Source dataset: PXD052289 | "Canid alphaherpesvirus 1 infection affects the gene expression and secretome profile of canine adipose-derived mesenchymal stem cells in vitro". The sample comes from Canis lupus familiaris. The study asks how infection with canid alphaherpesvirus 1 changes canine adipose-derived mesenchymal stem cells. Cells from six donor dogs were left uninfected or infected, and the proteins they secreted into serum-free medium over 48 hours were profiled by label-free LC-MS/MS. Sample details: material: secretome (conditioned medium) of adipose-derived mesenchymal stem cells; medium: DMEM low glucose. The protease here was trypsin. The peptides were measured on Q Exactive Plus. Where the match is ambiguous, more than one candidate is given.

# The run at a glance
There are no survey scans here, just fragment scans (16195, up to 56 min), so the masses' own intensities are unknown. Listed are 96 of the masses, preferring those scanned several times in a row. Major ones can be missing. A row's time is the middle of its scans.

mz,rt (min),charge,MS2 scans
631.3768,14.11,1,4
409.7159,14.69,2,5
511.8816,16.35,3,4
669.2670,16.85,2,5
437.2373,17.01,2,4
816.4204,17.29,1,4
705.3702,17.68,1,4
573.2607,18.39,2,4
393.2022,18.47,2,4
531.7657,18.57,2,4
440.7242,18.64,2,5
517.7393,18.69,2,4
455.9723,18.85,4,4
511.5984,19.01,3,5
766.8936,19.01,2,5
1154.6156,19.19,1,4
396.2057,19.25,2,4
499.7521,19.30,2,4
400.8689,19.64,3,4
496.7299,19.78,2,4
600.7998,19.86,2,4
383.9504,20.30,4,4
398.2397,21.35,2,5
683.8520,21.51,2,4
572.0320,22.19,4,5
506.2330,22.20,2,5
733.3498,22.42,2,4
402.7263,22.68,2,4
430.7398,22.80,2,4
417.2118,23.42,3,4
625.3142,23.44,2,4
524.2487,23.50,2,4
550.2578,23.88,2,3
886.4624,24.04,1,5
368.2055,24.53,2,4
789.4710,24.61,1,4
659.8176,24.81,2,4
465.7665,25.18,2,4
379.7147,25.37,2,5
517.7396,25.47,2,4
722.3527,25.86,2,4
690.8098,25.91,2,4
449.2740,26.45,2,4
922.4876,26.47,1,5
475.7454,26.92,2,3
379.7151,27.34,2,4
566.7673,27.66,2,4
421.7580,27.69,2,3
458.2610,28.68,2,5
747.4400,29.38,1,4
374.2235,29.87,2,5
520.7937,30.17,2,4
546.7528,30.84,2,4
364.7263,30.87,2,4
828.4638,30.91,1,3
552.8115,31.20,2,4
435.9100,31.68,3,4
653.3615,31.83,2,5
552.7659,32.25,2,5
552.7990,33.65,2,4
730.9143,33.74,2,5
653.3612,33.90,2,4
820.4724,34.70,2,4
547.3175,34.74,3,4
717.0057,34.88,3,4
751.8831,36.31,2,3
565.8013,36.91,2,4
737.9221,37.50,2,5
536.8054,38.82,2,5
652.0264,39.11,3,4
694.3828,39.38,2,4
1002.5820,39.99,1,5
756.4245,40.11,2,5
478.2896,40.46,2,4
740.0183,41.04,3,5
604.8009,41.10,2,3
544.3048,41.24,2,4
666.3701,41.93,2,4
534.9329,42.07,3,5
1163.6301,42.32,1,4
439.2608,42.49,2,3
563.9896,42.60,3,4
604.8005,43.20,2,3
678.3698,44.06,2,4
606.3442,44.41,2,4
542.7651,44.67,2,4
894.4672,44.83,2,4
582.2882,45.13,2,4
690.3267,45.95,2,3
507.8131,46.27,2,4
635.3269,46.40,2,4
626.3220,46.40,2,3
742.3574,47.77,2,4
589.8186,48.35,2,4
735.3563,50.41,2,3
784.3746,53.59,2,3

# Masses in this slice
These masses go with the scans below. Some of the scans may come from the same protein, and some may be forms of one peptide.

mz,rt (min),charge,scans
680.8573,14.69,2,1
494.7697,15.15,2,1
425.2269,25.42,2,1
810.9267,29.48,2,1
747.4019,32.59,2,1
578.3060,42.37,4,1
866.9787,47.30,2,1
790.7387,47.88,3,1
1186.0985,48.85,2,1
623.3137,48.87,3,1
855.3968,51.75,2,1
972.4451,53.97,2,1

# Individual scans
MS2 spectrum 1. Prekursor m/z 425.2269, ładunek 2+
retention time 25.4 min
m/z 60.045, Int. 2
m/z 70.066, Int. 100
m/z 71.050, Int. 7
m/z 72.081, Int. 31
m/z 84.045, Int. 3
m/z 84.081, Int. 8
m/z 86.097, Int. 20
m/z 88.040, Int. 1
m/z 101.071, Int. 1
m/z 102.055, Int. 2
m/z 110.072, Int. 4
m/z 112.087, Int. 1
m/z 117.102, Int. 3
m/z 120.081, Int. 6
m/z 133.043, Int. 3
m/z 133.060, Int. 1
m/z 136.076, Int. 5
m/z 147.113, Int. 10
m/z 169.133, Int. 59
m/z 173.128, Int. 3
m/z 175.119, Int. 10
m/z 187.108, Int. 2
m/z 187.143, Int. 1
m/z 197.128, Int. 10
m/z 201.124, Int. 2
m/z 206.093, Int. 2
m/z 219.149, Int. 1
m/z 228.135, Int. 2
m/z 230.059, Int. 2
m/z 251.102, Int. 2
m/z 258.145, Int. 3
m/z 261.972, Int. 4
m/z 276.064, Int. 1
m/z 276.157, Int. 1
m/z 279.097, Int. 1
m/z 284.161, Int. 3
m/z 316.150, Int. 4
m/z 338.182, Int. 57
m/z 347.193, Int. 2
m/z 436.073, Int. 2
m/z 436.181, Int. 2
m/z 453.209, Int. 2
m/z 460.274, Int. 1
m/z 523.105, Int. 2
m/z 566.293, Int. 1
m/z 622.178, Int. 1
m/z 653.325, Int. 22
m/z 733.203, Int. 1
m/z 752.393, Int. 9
Top candidate: PVSIDYR [99%]
Fragment matches:
y1 +R: 175.119
y2 +Y: 338.182
y3 +D: 453.209
y4 +I: 566.293
y5 +S: 653.325
y6 +V: 752.393
b2 +PV: 197.128
b3 +S: 284.161
y3-NH3: 436.181
a2: 169.133
int. SI-CO: 173.128
int. VS: 187.108
int. SI: 201.124
int. DY-CO: 251.102
int. DY: 279.097
int. SID: 316.150
immonium S: 60.045
immonium P: 70.066
immonium V: 72.081
immonium L/I: 86.097
immonium D: 88.040
immonium R-NH3: 112.087
immonium Y: 136.076

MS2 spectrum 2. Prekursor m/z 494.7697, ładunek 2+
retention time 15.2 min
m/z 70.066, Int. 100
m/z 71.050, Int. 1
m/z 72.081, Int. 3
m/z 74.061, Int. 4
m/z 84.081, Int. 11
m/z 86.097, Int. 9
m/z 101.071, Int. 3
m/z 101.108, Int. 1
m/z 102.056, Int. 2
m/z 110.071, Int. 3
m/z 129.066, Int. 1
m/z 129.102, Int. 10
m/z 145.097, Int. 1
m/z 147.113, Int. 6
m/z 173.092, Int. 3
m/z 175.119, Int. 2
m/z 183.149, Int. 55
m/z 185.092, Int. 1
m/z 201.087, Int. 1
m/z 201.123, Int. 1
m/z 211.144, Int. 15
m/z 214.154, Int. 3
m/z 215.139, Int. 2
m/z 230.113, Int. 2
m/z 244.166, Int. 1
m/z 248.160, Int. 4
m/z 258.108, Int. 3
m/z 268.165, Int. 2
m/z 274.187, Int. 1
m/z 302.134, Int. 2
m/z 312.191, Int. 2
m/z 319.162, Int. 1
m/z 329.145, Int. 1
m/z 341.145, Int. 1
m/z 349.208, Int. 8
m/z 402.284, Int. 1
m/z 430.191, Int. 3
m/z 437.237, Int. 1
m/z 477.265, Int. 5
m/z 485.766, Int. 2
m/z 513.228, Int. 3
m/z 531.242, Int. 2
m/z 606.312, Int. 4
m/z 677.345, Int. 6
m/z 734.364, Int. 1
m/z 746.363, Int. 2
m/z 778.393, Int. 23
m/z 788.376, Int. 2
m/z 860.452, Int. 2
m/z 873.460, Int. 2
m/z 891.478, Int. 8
Top candidate: PLTAEQTTK [99%]
Fragment matches:
y1 +K: 147.113
y2 +T: 248.160
y3 +T: 349.208
y4 +Q: 477.265
y5 +E: 606.312
y6 +A: 677.345
y7 +T: 778.393
y8 +L: 891.478
b2 +PL: 211.144
b3 +T: 312.191
y1-H2O: 129.102
y8-H2O: 873.460
y8-H2O++: 437.237
a2: 183.149
p-H2O++: 485.766
int. TA-CO: 145.097
int. TA: 173.092
int. AE: 201.087
int. LT: 215.139
int. QT: 230.113
int. EQ: 258.108
int. TAE: 302.134
int. AEQ: 329.145
int. TAEQ: 430.191
immonium P: 70.066
immonium T: 74.061
immonium K-NH3: 84.081
immonium L/I: 86.097
immonium Q: 101.071
immonium K: 101.108
immonium E: 102.056

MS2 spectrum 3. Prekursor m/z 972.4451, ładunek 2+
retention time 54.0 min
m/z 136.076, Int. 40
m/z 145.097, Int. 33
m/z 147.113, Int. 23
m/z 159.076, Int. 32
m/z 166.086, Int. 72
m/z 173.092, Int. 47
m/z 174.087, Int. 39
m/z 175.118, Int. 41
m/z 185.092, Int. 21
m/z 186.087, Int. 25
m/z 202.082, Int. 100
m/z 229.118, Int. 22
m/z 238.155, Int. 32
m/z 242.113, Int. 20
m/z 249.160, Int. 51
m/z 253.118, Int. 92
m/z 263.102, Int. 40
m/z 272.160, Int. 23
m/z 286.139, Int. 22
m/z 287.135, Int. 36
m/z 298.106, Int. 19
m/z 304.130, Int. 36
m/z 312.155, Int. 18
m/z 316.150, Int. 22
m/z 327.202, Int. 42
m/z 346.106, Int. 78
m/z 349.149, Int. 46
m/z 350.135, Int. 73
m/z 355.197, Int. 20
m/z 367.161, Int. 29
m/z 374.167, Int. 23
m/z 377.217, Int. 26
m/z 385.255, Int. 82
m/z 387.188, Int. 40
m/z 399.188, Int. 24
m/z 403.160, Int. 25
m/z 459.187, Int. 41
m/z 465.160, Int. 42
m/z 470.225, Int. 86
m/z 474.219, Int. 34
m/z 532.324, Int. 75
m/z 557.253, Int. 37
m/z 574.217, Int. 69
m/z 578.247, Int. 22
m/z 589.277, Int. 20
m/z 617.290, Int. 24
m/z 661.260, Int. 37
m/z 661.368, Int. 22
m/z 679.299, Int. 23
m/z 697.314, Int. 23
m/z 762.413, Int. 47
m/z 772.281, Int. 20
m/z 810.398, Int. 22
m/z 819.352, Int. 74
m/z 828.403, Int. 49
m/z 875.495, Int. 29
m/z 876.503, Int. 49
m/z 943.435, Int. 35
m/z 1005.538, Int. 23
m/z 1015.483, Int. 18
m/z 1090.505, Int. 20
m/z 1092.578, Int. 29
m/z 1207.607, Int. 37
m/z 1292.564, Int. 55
Top candidate: TGLDSPSGIDFSDITANSF [99%]
Fragment matches:
y1 +F: 166.086
y2 +S: 253.118
y3 +N: 367.161
b2 +TG: 159.076
b3 +L: 272.160
b4 +D: 387.188
b5 +S: 474.219
b9: 828.403
b10 +D: 943.435
b11 +F: 1090.505
b13 +SD: 1292.564
y3-H2O: 349.149
y3-NH3: 350.135
b8-H2O: 697.314
b9-H2O: 810.398
int. PSG: 242.113
int. GLD: 286.139
int. TAN: 287.135
int. LDS: 316.150
int. PSGI: 355.197
int. TANS: 374.167
int. DFSD: 465.160
int. PSGID: 470.225
int. PSGIDF: 617.290

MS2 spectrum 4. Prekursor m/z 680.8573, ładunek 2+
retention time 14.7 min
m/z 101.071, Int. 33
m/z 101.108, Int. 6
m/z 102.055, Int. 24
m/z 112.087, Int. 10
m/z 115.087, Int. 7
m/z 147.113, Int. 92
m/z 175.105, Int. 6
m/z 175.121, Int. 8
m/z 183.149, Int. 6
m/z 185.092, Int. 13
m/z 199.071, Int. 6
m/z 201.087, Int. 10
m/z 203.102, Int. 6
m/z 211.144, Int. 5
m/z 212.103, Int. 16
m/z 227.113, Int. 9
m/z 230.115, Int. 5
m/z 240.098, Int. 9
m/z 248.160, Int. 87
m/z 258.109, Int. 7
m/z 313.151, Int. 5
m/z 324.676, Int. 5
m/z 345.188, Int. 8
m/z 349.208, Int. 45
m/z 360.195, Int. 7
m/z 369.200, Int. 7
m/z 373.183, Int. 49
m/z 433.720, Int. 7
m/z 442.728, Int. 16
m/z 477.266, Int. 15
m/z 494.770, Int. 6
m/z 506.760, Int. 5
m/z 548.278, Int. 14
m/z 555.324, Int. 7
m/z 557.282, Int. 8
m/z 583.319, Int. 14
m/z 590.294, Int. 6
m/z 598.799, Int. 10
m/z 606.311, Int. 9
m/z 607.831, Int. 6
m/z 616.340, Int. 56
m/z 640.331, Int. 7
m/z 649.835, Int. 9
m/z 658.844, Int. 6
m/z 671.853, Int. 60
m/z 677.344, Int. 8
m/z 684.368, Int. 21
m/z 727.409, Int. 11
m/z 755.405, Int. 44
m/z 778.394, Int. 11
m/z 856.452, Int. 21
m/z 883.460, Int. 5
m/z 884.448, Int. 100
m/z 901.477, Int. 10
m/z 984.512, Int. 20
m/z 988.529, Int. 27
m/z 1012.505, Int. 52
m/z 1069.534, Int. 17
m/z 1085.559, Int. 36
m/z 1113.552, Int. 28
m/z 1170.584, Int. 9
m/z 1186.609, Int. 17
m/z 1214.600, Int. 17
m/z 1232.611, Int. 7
Compared with scan 2, this peptide measures about 372.18 Da heavier. Recurring here: scan 2's y1, y2, y3, y4, y5, y6 and y7. Shifted by that mass: that scan's b2 to 583.319 (b5 here), b3 to 684.368 (b6 here).
Top candidate: ESRPLTAEQTTK [99%]
Fragment matches:
y1 +K: 147.113
y2 +T: 248.160
y3 +T: 349.208
y4 +Q: 477.266
y5 +E: 606.311
y6 +A: 677.344
y7 +T: 778.394
y9 +PL: 988.529
y9++: 494.770
y11++ +SR: 616.340
b3 +ESR: 373.183
b5 +PL: 583.319
b6 +T: 684.368
b7 +A: 755.405
b8 +E: 884.448
b8++: 442.728
b9 +Q: 1012.505
b9++: 506.760
b10 +T: 1113.552
b10++: 557.282
b11 +T: 1214.600
b2-H2O: 199.071
b7-H2O++: 369.200
b8-H2O++: 433.720
b10-H2O++: 548.278
b11-H2O++: 598.799
a1: 102.055
a3: 345.188
a5: 555.324
a7: 727.409
a8: 856.452
a9: 984.512
a10: 1085.559
a11: 1186.609
p-H2O++: 671.853
int. PL-CO: 183.149
int. TT-H2O: 185.092
int. AE: 201.087
int. TT: 203.102
int. PL: 211.144
int. QT-H2O: 212.103
int. QT: 230.115
int. EQ-H2O: 240.098
int. EQ: 258.109
int. PLTAEQ: 640.331
immonium Q: 101.071
immonium K: 101.108
immonium R-NH3: 112.087

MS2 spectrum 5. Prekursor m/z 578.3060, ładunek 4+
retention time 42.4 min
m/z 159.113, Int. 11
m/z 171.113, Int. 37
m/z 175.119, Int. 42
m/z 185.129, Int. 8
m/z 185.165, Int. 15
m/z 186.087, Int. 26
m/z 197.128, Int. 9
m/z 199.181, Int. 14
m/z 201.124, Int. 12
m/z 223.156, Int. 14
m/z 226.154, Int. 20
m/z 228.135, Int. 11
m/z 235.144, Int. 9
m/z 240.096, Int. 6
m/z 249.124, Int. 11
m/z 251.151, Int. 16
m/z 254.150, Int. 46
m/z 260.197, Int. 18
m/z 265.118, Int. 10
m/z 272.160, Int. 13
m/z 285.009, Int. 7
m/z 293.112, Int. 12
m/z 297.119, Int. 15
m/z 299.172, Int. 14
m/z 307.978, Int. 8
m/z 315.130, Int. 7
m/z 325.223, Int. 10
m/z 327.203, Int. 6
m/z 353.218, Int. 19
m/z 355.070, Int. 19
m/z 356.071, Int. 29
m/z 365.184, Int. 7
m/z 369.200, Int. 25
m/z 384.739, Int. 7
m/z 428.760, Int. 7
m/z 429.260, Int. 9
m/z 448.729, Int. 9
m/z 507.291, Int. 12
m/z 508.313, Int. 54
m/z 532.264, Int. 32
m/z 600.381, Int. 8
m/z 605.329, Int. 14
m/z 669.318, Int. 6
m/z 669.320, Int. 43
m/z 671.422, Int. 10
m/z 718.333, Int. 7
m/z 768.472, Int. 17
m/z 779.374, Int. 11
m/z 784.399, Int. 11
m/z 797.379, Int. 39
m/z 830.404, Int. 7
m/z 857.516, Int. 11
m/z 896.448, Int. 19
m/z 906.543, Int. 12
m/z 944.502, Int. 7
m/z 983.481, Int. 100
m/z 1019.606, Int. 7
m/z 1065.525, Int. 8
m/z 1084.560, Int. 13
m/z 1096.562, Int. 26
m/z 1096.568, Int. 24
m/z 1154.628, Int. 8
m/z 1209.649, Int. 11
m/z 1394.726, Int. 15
Top candidate: GLTPGVVYEGQLISVQHYGHR [99%]
Fragment matches:
y1 +R: 175.119
y3 +GH: 369.200
y4 +Y: 532.264
y5 +H: 669.320
y6 +Q: 797.379
y7 +V: 896.448
y7++: 448.729
y8 +S: 983.481
y9 +I: 1096.562
y10 +L: 1209.649
y10++: 605.329
y12 +GQ: 1394.726
b2 +GL: 171.113
b3 +T: 272.160
b3-H2O: 254.150
b6-H2O: 507.291
int. GQ: 186.087
int. IS: 201.124
int. VQ: 228.135
int. YE-CO: 265.118
int. YE: 293.112
int. EGQ-H2O: 297.119
int. GQL: 299.172
int. EGQ: 315.130
int. PGVV: 353.218

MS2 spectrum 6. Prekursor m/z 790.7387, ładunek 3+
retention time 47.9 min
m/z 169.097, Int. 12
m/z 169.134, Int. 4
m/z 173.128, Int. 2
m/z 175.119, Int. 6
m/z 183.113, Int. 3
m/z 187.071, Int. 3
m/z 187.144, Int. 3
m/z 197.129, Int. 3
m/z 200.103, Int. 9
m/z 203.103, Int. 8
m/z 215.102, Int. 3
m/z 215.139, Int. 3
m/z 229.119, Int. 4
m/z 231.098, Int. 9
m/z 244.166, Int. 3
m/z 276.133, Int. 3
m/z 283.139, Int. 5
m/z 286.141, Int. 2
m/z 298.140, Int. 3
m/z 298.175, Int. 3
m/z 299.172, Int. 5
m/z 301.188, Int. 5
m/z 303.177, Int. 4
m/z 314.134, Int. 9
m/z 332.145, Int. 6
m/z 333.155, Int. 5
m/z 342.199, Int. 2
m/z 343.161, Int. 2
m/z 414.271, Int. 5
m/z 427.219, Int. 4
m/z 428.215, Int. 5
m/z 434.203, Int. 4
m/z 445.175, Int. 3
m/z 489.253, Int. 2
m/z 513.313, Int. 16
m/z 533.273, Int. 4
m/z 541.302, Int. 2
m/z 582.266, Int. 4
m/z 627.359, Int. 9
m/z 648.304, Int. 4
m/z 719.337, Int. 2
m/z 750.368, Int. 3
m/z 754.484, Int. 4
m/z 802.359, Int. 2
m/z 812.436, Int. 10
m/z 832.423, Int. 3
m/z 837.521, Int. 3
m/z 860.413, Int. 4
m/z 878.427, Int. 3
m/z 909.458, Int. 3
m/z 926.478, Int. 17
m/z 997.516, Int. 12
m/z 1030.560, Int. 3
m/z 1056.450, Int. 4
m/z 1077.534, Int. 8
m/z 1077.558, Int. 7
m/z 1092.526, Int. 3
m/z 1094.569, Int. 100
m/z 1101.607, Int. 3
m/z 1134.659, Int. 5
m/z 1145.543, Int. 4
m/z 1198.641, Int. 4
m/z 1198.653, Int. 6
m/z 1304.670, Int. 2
Top candidate: TETITGFQVDAIPANGQNPIQR [99%]
Fragment matches:
y1 +R: 175.119
y2 +Q: 303.177
y4 +PI: 513.313
y5 +N: 627.359
y7 +GQ: 812.436
y8 +N: 926.478
y9 +A: 997.516
y10 +P: 1094.569
b2 +TE: 231.098
b3 +T: 332.145
b7: 750.368
b8 +Q: 878.427
b10 +VD: 1092.526
y8-NH3: 909.458
y10-NH3: 1077.534
b3-H2O: 314.134
b4-H2O: 427.219
b8-H2O: 860.413
b11-H2O: 1145.543
a2: 203.103
int. PA: 169.097
int. DA: 187.071
int. TI-CO: 187.144
int. TI-H2O: 197.129
int. VD: 215.102
int. TI: 215.139
int. FQ: 276.133
int. PAN: 283.139
int. VDA: 286.141
int. GFQ: 333.155
int. QVD: 343.161
int. TGFQ: 434.203
int. PANGQN: 582.266

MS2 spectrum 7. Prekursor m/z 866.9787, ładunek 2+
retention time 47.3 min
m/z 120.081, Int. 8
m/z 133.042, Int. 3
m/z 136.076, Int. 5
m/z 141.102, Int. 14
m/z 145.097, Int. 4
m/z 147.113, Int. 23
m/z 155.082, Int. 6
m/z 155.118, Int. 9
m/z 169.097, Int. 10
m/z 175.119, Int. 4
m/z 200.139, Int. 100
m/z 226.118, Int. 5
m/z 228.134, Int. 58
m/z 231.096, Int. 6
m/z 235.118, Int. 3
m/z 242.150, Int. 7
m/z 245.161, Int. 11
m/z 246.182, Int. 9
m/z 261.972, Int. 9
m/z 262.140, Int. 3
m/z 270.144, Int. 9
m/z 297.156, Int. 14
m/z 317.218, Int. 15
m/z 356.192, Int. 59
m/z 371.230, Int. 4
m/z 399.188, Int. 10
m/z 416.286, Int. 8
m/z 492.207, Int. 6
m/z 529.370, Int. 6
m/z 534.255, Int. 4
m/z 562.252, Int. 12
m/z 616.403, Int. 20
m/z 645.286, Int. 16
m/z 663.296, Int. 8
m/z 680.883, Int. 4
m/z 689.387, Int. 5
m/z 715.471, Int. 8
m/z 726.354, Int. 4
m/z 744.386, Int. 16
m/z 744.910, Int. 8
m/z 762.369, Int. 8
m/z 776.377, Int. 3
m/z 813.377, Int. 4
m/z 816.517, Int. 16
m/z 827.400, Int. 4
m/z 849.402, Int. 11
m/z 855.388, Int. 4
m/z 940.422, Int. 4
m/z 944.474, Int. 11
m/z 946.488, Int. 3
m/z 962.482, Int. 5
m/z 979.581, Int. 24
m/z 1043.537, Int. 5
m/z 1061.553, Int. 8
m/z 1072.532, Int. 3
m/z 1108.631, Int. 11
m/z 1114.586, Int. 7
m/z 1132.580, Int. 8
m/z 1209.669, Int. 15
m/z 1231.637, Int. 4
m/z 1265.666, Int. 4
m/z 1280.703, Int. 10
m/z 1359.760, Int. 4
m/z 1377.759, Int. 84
Top candidate: NLQPATEYTVSLVAVK [99%]
Fragment matches:
y1 +K: 147.113
y2 +V: 246.182
y3 +A: 317.218
y4 +V: 416.286
y5 +L: 529.370
y6 +S: 616.403
y7 +V: 715.471
y8 +T: 816.517
y9 +Y: 979.581
y10 +E: 1108.631
y11 +T: 1209.669
y12 +A: 1280.703
y13 +P: 1377.759
y13++: 689.387
b2 +NL: 228.134
b3 +Q: 356.192
y13-H2O: 1359.760
a2: 200.139
int. PA-CO: 141.102
int. PA: 169.097
int. QP: 226.118
int. TE: 231.096
int. LQ: 242.150
int. PAT: 270.144
int. QPA: 297.156
int. SLVA: 371.230
int. PATE: 399.188
int. PATEY: 562.252
int. PATEYT: 663.296
immonium Y: 136.076

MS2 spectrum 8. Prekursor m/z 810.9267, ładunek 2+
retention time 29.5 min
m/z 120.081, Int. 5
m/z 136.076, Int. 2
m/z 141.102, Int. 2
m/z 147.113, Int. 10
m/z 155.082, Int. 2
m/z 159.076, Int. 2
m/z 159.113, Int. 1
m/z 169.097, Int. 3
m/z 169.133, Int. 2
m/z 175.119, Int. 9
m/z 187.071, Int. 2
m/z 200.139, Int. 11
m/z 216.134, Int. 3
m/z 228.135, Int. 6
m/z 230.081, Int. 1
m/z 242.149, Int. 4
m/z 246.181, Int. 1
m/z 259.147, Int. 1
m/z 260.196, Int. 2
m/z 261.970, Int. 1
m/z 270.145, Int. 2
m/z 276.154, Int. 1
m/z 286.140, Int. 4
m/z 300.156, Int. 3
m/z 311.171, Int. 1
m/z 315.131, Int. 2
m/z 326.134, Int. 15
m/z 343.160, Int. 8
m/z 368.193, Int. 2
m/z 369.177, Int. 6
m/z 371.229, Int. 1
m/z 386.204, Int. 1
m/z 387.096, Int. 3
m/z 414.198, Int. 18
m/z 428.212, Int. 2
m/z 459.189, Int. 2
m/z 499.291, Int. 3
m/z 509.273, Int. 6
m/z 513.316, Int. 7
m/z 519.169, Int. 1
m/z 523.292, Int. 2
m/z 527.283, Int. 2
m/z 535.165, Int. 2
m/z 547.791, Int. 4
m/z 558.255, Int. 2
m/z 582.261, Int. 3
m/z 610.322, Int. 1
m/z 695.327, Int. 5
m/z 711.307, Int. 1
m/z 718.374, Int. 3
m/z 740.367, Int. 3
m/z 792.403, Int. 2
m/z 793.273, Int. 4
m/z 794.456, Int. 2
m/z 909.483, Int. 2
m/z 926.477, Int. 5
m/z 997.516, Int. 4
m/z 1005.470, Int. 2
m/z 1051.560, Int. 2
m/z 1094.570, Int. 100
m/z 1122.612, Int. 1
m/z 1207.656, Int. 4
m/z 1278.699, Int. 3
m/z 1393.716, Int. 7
Against scan 6, the neutral mass is about 749.36 Da lighter. Recurring here: that scan's y1, y4, y8, y9 and y10.
Top candidate: QVDAIPANGQNPIQR [99%]
Fragment matches:
y1 +R: 175.119
y4 +PIQ: 513.316
y8: 926.477
y9 +A: 997.516
y10 +P: 1094.570
y10++: 547.791
y11 +I: 1207.656
y12 +A: 1278.699
y13 +D: 1393.716
b2 +QV: 228.135
b3 +D: 343.160
b4 +A: 414.198
b5 +I: 527.283
b3-NH3: 326.134
b5-H2O: 509.273
a2: 200.139
a4: 386.204
a5: 499.291
int. PA-CO: 141.102
int. DA-CO: 159.076
int. PA: 169.097
int. DA: 187.071
int. IQ: 242.149
int. VDA: 286.140
int. DAI: 300.156
int. PANGQN: 582.261

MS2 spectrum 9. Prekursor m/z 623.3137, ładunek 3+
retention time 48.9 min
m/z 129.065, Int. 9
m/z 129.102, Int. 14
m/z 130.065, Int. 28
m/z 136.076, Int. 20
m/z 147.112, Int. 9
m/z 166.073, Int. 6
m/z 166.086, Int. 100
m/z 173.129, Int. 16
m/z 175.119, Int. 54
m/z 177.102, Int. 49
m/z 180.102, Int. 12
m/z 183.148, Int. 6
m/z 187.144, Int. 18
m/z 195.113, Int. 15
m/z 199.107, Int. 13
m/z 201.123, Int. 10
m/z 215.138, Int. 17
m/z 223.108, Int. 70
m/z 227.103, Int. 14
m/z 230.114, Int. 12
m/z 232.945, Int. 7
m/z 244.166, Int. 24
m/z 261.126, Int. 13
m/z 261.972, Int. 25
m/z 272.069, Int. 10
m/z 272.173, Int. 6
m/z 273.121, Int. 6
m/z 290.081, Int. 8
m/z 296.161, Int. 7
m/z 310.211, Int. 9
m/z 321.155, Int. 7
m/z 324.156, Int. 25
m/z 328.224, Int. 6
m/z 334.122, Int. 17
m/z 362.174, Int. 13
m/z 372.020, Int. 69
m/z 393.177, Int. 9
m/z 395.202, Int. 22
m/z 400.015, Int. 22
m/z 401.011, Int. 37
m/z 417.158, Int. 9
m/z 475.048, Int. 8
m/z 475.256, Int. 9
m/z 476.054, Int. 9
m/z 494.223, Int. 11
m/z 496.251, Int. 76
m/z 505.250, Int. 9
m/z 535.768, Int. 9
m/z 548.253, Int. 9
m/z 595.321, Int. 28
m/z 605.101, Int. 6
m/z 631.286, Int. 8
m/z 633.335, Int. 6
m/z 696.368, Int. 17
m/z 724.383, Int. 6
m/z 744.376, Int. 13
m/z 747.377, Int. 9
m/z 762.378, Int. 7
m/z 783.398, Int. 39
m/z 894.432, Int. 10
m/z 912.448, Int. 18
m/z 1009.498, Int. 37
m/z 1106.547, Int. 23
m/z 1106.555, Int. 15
Top candidate: ITIM[+15.9949]WTPPESTVTGYR [99%]
Fragment matches:
y1 +R: 175.119
y3 +GY: 395.202
y4 +T: 496.251
y5 +V: 595.321
y6 +T: 696.368
y7 +S: 783.398
y8 +E: 912.448
y9 +P: 1009.498
y9++: 505.250
y10 +P: 1106.547
b2 +IT: 215.138
b3 +I: 328.224
b4 +M[+15.9949]: 475.256
b6 +WT: 762.378
y2-NH3: 321.155
y8-H2O: 894.432
b3-H2O: 310.211
b6-H2O: 744.376
a2: 187.144
int. TPP: 296.161
int. PPE: 324.156
int. TIM[+15.9949]: 362.174
int. TIM[+15.9949]W: 548.253
immonium Y: 136.076

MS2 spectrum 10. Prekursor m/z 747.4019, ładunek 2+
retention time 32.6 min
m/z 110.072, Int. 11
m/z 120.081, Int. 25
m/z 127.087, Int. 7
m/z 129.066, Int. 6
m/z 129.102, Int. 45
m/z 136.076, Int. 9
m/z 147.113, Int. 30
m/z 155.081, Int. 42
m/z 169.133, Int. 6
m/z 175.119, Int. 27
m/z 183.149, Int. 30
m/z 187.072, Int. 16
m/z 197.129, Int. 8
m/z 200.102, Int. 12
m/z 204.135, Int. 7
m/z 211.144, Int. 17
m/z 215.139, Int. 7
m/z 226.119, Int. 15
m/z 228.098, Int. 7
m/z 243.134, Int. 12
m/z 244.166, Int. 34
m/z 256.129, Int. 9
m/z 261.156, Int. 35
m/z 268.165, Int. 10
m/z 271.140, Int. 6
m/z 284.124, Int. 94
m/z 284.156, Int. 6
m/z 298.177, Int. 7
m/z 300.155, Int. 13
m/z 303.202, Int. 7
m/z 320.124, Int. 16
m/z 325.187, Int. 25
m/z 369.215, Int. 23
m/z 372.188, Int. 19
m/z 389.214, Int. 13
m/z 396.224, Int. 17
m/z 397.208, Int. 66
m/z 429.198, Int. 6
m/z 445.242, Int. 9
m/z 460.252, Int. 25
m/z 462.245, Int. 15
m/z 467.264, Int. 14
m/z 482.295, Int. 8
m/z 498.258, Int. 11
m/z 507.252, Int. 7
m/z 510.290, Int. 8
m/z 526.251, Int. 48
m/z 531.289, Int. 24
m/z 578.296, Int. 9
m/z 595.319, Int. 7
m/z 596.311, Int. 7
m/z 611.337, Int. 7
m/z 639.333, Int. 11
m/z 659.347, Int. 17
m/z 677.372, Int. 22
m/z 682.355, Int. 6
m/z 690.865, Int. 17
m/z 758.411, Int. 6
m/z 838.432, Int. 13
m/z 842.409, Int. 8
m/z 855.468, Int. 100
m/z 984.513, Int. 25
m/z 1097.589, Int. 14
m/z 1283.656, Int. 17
Top candidate: LPGELEPVQAAQNK [99%]
Fragment matches:
y1 +K: 147.113
y2 +N: 261.156
y3 +Q: 389.214
y4 +A: 460.252
y5 +A: 531.289
y6 +Q: 659.347
y7 +V: 758.411
y8 +P: 855.468
y9 +E: 984.513
y10 +L: 1097.589
y12 +GE: 1283.656
y13++ +P: 690.865
b2 +LP: 211.144
b3 +G: 268.165
b4 +E: 397.208
b5 +L: 510.290
b6 +E: 639.333
y1-H2O: 129.102
y3-NH3: 372.188
a2: 183.149
a4: 369.215
a5: 482.295
a6: 611.337
int. PG-CO: 127.087
int. PG: 155.081
int. PV-CO: 169.133
int. GE: 187.072
int. PV: 197.129
int. QA: 200.102
int. EL-CO: 215.139
int. EL: 243.134
int. QAA: 271.140
int. PGE: 284.124
int. GEL: 300.155
int. PVQ: 325.187
int. PVQA: 396.224
int. GELE: 429.198
int. PVQAA: 467.264
int. PGELE: 526.251
int. PVQAAQ: 595.319

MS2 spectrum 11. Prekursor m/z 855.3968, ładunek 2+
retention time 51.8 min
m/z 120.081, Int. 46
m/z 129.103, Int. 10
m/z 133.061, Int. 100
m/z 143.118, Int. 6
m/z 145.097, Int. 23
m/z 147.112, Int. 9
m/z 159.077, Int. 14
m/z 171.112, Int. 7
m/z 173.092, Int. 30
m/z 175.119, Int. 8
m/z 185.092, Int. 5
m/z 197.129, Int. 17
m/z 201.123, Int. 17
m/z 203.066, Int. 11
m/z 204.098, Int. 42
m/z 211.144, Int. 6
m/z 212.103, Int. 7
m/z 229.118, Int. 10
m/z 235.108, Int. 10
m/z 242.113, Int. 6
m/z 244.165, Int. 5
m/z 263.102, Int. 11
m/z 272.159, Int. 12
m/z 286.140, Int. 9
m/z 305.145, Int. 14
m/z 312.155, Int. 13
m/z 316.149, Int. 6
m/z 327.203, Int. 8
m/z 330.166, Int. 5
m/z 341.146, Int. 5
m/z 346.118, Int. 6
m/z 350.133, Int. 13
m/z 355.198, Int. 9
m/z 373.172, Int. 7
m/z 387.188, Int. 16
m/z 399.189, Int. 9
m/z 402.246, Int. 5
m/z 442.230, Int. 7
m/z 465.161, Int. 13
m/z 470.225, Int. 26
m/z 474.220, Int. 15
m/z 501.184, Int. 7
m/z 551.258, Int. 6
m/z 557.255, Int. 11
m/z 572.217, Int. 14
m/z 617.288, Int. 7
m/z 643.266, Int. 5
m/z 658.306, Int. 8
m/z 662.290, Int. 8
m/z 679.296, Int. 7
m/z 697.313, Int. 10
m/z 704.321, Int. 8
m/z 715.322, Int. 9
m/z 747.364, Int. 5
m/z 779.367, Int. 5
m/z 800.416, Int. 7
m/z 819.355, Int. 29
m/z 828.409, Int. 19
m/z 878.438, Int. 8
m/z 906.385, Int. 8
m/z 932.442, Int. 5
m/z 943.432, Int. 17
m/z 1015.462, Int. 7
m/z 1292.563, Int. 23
Relative to scan 3, this peptide measures about 234.10 Da lighter. Recurring here: that scan's b2, b3, b4, b5, b9, b10 and b13. Shifted by that mass: that scan's y3 to 133.061 (y1 here).
Top candidate: TGLDSPSGIDFSDITAN [99%]
Fragment matches:
y1 +N: 133.061
y2 +A: 204.098
y3 +T: 305.145
b2 +TG: 159.077
b3 +L: 272.159
b4 +D: 387.188
b5 +S: 474.220
b7 +PS: 658.306
b8 +G: 715.322
b9 +I: 828.409
b10 +D: 943.432
b13 +FSD: 1292.563
b8-H2O: 697.313
a3: 244.165
a9: 800.416
int. GL-CO: 143.118
int. TA-CO: 145.097
int. GL: 171.112
int. TA: 173.092
int. SP: 185.092
int. LD-CO: 201.123
int. DS: 203.066
int. LD: 229.118
int. FS: 235.108
int. PSG: 242.113
int. DF: 263.102
int. GLD: 286.140
int. DIT-H2O: 312.155
int. LDS: 316.149
int. DIT: 330.166
int. DFS: 350.133
int. PSGI: 355.198
int. GLDS: 373.172
int. DFSD: 465.161
int. PSGID: 470.225
immonium F: 120.081

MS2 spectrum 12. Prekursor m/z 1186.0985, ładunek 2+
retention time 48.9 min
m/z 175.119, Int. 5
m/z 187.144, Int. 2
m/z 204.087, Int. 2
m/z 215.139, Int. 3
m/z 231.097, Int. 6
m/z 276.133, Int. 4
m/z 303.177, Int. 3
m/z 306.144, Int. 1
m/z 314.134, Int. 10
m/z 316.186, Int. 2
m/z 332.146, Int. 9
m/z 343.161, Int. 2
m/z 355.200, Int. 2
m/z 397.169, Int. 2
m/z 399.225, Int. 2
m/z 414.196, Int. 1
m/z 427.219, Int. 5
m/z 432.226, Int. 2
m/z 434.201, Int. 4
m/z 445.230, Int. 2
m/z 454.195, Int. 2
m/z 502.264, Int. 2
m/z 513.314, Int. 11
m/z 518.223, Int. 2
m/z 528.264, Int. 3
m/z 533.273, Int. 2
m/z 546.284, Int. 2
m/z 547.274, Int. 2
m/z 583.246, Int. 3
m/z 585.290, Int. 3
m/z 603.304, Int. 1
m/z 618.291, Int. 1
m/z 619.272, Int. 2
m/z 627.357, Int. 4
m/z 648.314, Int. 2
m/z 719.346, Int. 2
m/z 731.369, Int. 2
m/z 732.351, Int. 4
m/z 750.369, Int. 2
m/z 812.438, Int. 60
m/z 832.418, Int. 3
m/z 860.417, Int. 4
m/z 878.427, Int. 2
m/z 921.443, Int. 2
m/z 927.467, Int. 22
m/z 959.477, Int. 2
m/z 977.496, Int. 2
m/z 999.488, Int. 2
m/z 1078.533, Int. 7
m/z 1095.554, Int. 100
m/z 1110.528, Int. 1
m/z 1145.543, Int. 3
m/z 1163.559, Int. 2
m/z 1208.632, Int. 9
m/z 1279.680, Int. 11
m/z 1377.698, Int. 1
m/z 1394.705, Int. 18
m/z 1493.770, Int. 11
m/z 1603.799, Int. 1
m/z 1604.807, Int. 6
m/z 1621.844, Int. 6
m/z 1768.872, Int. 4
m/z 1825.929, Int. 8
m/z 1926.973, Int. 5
Relative to scan 6, the neutral mass is about 0.99 Da heavier. Recurring here: that scan's b3, b7, b8, y1, y2, y4, y5 and y7. Moved by the same mass: that scan's y8 to 927.467, y10 to 1095.554.
Top candidate: TETITGFQVDAIPAN[+0.9840]GQNPIQR [99%]
Fragment matches:
y1 +R: 175.119
y2 +Q: 303.177
y4 +PI: 513.314
y5 +N: 627.357
y7 +GQ: 812.438
y8 +N[+0.9840]: 927.467
y10 +PA: 1095.554
y11 +I: 1208.632
y12 +A: 1279.680
y13 +D: 1394.705
y14 +V: 1493.770
y15 +Q: 1621.844
y17 +GF: 1825.929
y18 +T: 1926.973
b2 +TE: 231.097
b3 +T: 332.146
b4 +I: 445.230
b5 +T: 546.284
b6 +G: 603.304
b7 +F: 750.369
b8 +Q: 878.427
b9 +V: 977.496
b11 +DA: 1163.559
y10-NH3: 1078.533
y15-NH3: 1604.807
b3-H2O: 314.134
b4-H2O: 427.219
b5-H2O: 528.264
b6-H2O: 585.290
b7-H2O: 732.351
b8-H2O: 860.417
b9-H2O: 959.477
b11-H2O: 1145.543
int. TI-CO: 187.144
int. TI: 215.139
int. FQ: 276.133
int. TGF: 306.144
int. TIT: 316.186
int. QVD: 343.161
int. VDAI: 399.225
int. QVDA: 414.196
int. GFQV: 432.226
int. TGFQ: 434.201
int. PAN[+0.9840]GQN: 583.246

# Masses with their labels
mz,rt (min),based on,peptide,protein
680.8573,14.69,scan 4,ESRPLTAEQTTK,FN1
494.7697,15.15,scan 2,PLTAEQTTK,FN1
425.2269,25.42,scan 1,PVSIDYR,FN1
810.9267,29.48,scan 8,QVDAIPANGQNPIQR,FN1
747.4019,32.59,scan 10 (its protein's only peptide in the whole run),LPGELEPVQAAQNK,EIF3G (rests on one peptide)
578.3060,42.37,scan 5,GLTPGVVYEGQLISVQHYGHR,FN1
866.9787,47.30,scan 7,NLQPATEYTVSLVAVK,FN1
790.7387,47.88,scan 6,TETITGFQVDAIPANGQNPIQR,FN1
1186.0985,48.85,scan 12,TETITGFQVDAIPAN[+0.9840]GQNPIQR,FN1
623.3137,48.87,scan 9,ITIM[+15.9949]WTPPESTVTGYR,FN1
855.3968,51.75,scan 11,TGLDSPSGIDFSDITAN,FN1
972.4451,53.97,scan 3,TGLDSPSGIDFSDITANSF,FN1

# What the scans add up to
- Scans 1, 2, 3, 4, 5, 6, 7, 8, 9, 11 and 12: 10 peptides of Fibronectin (FN1, Q28275). These scans cover residues 634-654, 887-902, 949-960, 1019-1034, 1411-1429, 1574-1580 and 1787-1808 of its 2208 residues.